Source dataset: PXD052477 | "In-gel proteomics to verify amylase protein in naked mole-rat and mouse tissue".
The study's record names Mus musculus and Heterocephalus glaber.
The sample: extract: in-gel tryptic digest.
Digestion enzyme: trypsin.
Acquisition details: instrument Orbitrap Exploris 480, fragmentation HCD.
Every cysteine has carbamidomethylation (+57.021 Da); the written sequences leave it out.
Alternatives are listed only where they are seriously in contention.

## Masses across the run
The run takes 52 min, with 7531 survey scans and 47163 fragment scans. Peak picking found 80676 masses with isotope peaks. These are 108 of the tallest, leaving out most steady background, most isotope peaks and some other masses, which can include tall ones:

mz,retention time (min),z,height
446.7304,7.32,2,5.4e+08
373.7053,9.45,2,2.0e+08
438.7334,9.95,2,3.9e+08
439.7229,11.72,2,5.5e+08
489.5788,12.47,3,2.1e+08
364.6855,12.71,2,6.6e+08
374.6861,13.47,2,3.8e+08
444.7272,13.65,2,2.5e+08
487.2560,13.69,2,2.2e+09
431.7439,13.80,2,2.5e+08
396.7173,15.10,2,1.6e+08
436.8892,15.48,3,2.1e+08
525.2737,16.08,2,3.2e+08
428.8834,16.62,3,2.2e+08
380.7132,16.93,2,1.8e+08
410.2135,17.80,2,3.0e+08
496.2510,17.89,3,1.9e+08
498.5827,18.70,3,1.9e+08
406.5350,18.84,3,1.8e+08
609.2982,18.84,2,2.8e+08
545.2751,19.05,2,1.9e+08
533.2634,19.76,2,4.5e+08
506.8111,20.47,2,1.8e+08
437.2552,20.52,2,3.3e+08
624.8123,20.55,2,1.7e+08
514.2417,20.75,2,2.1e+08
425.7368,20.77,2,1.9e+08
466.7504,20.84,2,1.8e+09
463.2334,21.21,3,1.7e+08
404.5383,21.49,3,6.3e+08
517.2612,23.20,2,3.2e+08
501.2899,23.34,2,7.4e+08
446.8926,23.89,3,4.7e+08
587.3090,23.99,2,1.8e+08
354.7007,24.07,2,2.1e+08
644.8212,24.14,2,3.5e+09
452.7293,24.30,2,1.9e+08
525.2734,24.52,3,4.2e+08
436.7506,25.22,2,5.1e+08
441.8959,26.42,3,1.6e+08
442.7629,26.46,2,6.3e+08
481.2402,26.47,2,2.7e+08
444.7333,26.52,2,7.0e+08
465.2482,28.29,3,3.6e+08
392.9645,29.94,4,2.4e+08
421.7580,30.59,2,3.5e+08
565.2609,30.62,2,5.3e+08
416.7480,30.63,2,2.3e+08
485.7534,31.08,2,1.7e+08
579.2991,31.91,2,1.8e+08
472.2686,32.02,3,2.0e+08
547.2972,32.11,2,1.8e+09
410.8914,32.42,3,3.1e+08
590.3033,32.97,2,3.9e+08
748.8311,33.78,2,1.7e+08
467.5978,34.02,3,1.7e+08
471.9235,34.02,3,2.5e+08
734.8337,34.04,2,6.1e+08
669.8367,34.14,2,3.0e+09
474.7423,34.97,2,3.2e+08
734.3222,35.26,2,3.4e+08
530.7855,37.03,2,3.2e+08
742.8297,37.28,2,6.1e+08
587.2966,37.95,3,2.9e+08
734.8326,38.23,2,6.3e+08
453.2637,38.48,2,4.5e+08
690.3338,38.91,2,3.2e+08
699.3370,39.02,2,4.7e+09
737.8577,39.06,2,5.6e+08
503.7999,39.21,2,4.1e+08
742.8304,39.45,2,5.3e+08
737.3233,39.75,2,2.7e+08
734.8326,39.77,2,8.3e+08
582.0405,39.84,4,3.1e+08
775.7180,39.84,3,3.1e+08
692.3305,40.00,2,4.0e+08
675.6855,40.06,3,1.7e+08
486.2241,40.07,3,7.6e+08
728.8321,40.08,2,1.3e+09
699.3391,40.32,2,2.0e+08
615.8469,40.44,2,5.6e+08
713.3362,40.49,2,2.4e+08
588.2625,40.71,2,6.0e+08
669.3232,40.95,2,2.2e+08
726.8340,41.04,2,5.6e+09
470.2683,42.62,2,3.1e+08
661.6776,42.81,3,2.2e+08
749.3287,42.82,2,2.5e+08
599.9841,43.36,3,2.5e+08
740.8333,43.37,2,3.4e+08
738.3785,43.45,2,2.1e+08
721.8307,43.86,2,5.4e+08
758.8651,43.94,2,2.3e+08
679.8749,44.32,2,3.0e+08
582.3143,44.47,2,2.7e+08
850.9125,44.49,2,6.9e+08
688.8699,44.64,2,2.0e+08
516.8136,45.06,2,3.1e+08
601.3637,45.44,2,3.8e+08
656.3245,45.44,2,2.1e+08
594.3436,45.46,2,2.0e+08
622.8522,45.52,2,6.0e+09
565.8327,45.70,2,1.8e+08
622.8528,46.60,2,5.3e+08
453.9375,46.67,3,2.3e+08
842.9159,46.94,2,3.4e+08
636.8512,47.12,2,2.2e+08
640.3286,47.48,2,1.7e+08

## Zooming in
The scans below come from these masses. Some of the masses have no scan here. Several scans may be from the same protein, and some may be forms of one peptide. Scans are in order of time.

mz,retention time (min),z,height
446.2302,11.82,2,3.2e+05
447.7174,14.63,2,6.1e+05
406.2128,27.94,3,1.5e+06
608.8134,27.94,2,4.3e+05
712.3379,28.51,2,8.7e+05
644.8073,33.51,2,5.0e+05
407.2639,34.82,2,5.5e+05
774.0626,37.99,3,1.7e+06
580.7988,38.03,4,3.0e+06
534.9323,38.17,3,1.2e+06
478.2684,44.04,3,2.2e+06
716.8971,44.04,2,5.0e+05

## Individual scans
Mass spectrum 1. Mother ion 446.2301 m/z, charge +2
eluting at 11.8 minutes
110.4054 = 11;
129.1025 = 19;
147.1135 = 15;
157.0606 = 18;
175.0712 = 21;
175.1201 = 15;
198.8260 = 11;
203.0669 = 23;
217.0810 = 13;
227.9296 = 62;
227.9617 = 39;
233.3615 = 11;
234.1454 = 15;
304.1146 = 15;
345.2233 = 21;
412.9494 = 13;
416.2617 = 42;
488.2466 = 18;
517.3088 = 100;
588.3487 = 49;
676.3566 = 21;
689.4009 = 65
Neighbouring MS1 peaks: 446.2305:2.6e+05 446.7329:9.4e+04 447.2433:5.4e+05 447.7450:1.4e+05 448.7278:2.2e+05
Shortlist:
1) SDTATAAVR (confidence 99%)
From: Ubiquitin-like modifier-activating enzyme 1 (UBA1, A0A0P6IZQ9, Heterocephalus glaber)
Labelled peaks: 517.3088 y5, 689.4009 y7, 588.3487 y6, 416.2617 y4, 203.0669 b2, 345.2233 y3, 175.0712 a2, 304.1146 b3, 175.1201 y1, 217.0810 internal-DT

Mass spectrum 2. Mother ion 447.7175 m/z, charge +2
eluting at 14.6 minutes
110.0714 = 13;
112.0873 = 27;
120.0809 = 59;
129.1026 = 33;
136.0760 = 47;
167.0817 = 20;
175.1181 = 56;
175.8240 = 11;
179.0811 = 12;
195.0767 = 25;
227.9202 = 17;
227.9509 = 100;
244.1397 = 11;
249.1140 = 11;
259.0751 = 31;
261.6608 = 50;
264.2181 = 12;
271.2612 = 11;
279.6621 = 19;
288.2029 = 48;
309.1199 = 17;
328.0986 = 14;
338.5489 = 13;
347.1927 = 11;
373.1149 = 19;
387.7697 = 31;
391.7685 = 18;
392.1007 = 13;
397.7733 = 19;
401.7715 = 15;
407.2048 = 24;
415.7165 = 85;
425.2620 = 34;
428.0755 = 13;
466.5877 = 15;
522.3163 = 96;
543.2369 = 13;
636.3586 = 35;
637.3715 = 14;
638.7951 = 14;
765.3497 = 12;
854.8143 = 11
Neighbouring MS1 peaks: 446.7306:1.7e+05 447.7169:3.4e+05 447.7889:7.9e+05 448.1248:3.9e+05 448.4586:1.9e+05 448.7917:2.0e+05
Shortlist:
1) [-17.0265]-QM[+15.9949]NPHIR (confidence 99%)
From: Ubiquitin-like modifier-activating enzyme 1 (UBA1, A0A0P6IZQ9, Heterocephalus glaber)
Labelled peaks: 522.3163 y4, 415.7165 precursor-CH4SO++, 175.1181 y1, 261.6608 y4++, 288.2029 y2, 636.3586 y5, 425.2620 y3, 259.0751 b2, 112.0873 immonium R-NH3, 195.0767 b2-CH4SO, 373.1149 b3, 309.1199 b3-CH4SO, 110.0714 immonium H

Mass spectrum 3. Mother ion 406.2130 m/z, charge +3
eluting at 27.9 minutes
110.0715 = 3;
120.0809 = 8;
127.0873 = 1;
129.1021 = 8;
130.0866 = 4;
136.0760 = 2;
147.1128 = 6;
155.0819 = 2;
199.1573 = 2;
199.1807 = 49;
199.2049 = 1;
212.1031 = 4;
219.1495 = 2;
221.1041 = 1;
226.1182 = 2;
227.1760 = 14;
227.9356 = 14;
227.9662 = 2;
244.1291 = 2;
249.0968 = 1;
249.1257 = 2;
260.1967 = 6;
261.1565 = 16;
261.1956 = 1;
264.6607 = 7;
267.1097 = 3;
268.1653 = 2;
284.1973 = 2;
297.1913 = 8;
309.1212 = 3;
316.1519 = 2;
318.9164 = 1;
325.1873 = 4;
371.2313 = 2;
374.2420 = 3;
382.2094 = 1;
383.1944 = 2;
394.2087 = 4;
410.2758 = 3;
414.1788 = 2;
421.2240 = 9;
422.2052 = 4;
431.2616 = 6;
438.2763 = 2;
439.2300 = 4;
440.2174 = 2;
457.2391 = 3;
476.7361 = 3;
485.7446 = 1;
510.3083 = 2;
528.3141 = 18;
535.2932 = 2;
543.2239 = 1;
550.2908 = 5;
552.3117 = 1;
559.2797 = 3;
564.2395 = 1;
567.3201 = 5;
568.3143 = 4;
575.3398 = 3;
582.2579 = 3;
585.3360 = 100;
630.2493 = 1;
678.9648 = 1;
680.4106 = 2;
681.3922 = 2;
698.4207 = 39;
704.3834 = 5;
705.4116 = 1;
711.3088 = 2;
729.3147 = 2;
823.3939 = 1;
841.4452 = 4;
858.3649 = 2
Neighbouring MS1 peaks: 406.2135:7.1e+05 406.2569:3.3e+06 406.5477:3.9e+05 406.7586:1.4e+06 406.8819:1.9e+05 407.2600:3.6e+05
Shortlist:
1) VFEHESVELK (confidence 90%)
From: S-formylglutathione hydrolase (ESD, A0A0N8EUH6, Heterocephalus glaber)
Labelled peaks: 421.2240 y7++, 129.1021 y1-H2O, 120.0809 immonium F, 147.1128 y1, 260.1967 y2, 704.3834 y6, 130.0866 y1-NH3, 841.4452 y7, 575.3398 y5, 476.7361 y8-H2O++, 110.0715 immonium H, 559.2797 y9++, 711.3088 b6-H2O, 219.1495 a2, 371.2313 y3-H2O, 729.3147 b6, 485.7446 y8++
Likely co-fragmented peptide: ILGPGLNK, charge 2, m/z 406.26; its peaks: 227.1760 b2, 261.1565 y2, 284.1973 b3, 374.2420 y3, 431.2616 y4, 528.3141 y5, 585.3360 y6, 698.4207 y7

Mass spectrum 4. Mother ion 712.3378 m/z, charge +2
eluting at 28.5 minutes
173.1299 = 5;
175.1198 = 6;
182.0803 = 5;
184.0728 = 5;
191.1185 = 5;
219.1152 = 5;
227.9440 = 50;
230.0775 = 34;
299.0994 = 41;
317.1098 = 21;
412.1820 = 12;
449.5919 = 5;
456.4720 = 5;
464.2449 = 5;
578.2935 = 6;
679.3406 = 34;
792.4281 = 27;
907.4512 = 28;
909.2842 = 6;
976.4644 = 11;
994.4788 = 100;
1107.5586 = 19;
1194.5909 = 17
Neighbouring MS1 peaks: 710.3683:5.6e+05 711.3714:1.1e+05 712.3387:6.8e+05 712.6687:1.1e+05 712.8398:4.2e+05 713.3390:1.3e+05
Shortlist:
1) DNSVNTSKHEHR (confidence 75%)
From: Versican core protein (Vcan, A0AAX6SQT9, Heterocephalus glaber), if the peptide is right
Labelled peaks: 299.0994 b3-H2O, 230.0775 b2, 317.1098 b3, 1107.5586 y9, 1194.5909 y10, 175.1198 y1

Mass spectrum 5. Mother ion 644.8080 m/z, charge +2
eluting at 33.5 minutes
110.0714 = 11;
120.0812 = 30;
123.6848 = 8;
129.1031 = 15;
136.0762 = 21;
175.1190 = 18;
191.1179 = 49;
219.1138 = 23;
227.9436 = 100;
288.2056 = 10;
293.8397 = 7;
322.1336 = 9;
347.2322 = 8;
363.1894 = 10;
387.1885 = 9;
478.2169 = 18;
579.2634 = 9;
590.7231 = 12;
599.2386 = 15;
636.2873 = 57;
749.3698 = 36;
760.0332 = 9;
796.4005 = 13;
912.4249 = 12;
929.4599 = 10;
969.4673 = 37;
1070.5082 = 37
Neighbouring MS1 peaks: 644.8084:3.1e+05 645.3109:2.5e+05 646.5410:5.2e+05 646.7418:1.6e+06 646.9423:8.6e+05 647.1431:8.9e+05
Shortlist:
1) AFTGYLGTDESK (confidence 99%)
From: S-formylglutathione hydrolase (ESD, A0A0N8EUH6, Heterocephalus glaber)
Labelled peaks: 636.2873 y6, 191.1179 a2, 1070.5082 y10, 969.4673 y9, 749.3698 y7, 120.0812 immonium F, 219.1138 b2, 136.0762 immonium Y, 478.2169 y4, 129.1031 y1-H2O, 912.4249 y8, 363.1894 y3, 579.2634 y5, 387.1885 internal-LGTD

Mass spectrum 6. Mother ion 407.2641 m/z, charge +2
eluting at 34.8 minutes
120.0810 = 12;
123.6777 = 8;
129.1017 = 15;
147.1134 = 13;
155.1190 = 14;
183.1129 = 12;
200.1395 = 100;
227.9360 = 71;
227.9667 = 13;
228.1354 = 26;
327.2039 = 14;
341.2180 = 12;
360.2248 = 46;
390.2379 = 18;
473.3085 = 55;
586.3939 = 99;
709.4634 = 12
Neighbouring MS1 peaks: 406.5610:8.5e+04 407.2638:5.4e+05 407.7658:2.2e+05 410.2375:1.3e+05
Shortlist:
1) NIILGGVK (confidence 80%)
From: Ubiquitin-like modifier-activating enzyme 1 (UBA1, A0A0P6IZQ9, Heterocephalus glaber) (or a close relative), if the peptide is right
Labelled peaks: 200.1395 a2, 586.3939 y6, 473.3085 y5, 360.2248 y4, 228.1354 b2, 129.1017 y1-H2O, 327.2039 internal-LGGV, 147.1134 y1, 341.2180 b3

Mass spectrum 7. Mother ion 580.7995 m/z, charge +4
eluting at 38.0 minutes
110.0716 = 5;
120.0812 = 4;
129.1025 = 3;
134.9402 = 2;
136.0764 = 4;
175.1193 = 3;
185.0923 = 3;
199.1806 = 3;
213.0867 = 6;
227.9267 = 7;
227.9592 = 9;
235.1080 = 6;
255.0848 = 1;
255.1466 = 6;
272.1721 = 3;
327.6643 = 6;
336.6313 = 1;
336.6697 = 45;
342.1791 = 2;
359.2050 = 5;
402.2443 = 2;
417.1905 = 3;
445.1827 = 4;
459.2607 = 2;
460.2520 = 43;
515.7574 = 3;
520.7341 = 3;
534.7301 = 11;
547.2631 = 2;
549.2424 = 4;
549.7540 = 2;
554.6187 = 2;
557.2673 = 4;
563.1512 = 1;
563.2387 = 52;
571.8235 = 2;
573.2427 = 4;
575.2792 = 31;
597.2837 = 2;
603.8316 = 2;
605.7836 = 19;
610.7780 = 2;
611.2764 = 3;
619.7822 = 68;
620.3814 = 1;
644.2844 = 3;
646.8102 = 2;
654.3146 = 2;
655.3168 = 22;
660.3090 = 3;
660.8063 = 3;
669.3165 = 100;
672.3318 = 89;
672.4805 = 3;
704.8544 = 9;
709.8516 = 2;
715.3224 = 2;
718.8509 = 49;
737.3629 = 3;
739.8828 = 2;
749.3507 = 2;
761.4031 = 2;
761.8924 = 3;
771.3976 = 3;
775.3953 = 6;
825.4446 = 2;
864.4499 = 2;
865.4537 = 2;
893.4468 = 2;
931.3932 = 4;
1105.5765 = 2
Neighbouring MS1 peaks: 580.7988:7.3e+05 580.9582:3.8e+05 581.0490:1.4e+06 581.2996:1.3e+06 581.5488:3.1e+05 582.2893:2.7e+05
Shortlist:
1) SGYHQAASEHGLVVIVPDTSPR (confidence 99%)
From: S-formylglutathione hydrolase (ESD, A0A0N8EUH6, Heterocephalus glaber)
Labelled peaks: 669.3165 b13++, 672.3318 y6, 619.7822 b12++, 563.2387 b11++, 718.8509 b14++, 336.6697 y6++, 460.2520 y4, 575.2792 y5, 534.7301 b10++, 775.3953 b15++, 213.0867 internal-PD, 327.6643 y6-H2O++, 255.1466 y2-NH3, 110.0716 immonium H, 359.2050 y3, 136.0764 immonium Y, 573.2427 b5, 931.3932 b9, 445.1827 b4, 557.2673 y5-H2O, 185.0923 internal-SP, 771.3976 y7, 611.2764 b12-H2O++ isotope, 644.2844 b6, 175.1193 y1, 272.1721 y2, 660.8063 b13-NH3++, 660.3090 b13-H2O++, 417.1905 a4, 610.7780 b12-H2O++, 709.8516 b14-H2O++, 864.4499 b17-H2O++, 715.3224 b7, 342.1791 y3-NH3

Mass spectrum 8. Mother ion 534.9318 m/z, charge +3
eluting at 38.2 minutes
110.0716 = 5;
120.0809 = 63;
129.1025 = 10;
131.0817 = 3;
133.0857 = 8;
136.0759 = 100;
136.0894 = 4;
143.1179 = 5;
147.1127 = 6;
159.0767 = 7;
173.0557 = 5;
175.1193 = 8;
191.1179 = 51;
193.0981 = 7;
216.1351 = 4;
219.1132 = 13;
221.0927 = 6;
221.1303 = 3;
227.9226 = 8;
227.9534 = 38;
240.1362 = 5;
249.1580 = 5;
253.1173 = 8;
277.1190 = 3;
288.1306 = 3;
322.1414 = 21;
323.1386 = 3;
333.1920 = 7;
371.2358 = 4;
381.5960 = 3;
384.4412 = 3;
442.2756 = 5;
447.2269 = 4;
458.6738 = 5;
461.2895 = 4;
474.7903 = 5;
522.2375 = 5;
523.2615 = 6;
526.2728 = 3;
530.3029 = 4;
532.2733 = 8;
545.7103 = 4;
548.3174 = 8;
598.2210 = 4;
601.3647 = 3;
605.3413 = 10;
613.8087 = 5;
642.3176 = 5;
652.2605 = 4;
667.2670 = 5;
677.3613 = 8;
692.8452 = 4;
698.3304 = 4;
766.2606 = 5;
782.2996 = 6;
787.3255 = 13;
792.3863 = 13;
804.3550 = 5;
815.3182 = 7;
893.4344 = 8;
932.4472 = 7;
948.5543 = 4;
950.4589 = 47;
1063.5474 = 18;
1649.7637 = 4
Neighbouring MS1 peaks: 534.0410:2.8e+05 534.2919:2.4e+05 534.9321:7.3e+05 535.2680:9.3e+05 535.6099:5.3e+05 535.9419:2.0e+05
Relative to scan 5, the neutral mass is about 314.17 Da heavier. The peaks in common include scan 5's b2. Shifted by that mass: that scan's y3 to 677.3613 (y5 here), y4 to 792.3863 (y6 here), y5 to 893.4344 (y7 here), y6 to 950.4589 (y8 here), y7 to 1063.5474 (y9 here).
Shortlist:
1) AFTGYLGTDESKWK (confidence 99%)
From: S-formylglutathione hydrolase (ESD, A0A0N8EUH6, Heterocephalus glaber)
Labelled peaks: 136.0759 immonium Y, 120.0809 immonium F, 191.1179 a2, 950.4589 y8, 322.1414 internal-TGY, 1063.5474 y9, 792.3863 y6, 219.1132 b2, 129.1025 y1-H2O, 677.3613 y5, 893.4344 y7, 548.3174 y4, 532.2733 y9++, 333.1920 y2, 932.4472 y8-H2O, 193.0981 internal-GY-CO, 159.0767 internal-TG, 147.1127 y1, 523.2615 y9-H2O++, 221.0927 internal-GY, 642.3176 y11++, 613.8087 y10++, 522.2375 b5-H2O, 530.3029 y4-H2O, 447.2269 y7++, 461.2895 y3, 216.1351 internal-SK, 692.8452 y12++, 131.0817 internal-TG-CO

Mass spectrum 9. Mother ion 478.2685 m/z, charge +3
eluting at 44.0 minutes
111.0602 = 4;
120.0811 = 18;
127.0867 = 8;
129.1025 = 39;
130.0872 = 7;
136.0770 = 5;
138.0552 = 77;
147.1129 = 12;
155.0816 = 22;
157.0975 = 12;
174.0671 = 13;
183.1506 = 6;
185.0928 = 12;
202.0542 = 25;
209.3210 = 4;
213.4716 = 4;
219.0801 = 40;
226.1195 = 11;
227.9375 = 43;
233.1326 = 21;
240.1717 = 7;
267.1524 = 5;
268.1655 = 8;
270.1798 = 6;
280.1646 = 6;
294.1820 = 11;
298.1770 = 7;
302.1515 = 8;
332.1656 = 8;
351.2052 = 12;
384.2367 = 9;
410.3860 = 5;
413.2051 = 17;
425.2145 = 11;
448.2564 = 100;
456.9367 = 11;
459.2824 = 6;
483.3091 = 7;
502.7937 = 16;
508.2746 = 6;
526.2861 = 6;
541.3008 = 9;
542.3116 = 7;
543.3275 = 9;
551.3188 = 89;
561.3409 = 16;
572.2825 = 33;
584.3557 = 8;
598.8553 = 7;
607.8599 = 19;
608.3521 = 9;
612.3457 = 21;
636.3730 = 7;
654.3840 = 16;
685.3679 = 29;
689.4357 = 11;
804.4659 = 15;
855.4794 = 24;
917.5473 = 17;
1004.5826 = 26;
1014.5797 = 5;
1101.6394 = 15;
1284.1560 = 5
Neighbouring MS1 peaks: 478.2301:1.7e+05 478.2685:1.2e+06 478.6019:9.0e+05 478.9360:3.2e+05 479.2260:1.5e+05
Shortlist:
1) AM[+15.9949]LPSLDKLPGFK (confidence 99%)
From: Ubiquitin-like modifier-activating enzyme 1 (UBA1, A0A0P6IZQ9, Heterocephalus glaber)
Labelled peaks: 448.2564 y4, 551.3188 y10++, 219.0801 b2, 129.1025 y1-H2O, 1004.5826 y9, 155.0816 b2-CH4SO, 607.8599 y11++, 120.0811 immonium F, 917.5473 y8, 413.2051 internal-PSLD, 502.7937 y9++, 654.3840 internal-PSLDKL, 561.3409 y5, 804.4659 y7, 1101.6394 y10, 351.2052 y3, 185.0928 internal-PS, 157.0975 internal-PS-CO, 147.1129 y1, 294.1820 y2, 689.4357 y6, 456.9367 precursor-CH4SO+++, 541.3008 internal-PSLDK, 268.1655 b3-CH4SO, 332.1656 b3, 302.1515 internal-PGF, 542.3116 y10-H2O++, 598.8553 y11-H2O++, 298.1770 internal-LPS, 130.0872 y1-NH3, 459.2824 y8++, 280.1646 internal-LPS-H2O

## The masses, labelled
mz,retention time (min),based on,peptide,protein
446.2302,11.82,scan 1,SDTATAAVR,UBA1
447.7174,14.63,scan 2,[-17.0265]-QM[+15.9949]NPHIR,UBA1
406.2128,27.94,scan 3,VFEHESVELK,ESD
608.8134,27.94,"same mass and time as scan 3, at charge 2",VFEHESVELK,ESD
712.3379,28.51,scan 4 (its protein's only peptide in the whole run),DNSVNTSKHEHR (uncertain),"Vcan, if the peptide is right (rests on one peptide)"
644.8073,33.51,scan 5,AFTGYLGTDESK,ESD
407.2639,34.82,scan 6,NIILGGVK (uncertain),"UBA1 (or a close relative), if the peptide is right"
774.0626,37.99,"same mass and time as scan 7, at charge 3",SGYHQAASEHGLVVIVPDTSPR,ESD
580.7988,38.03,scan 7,SGYHQAASEHGLVVIVPDTSPR,ESD
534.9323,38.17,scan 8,AFTGYLGTDESKWK,ESD
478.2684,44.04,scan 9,AM[+15.9949]LPSLDKLPGFK,UBA1
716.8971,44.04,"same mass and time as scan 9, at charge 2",AM[+15.9949]LPSLDKLPGFK,UBA1

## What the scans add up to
- Scans 1, 2 and 9: 3 peptides of Ubiquitin-like modifier-activating enzyme 1 (UBA1, A0A0P6IZQ9, Heterocephalus glaber). These scans cover residues 529-544 and 831-843 of its 1058 residues. Scan 6 may belong here too.
- Scans 3, 5, 7 and 8: 4 peptides of S-formylglutathione hydrolase (ESD, A0A0N8EUH6, Heterocephalus glaber). These scans cover residues 18-27, 65-86 and 187-200 of its 282 residues.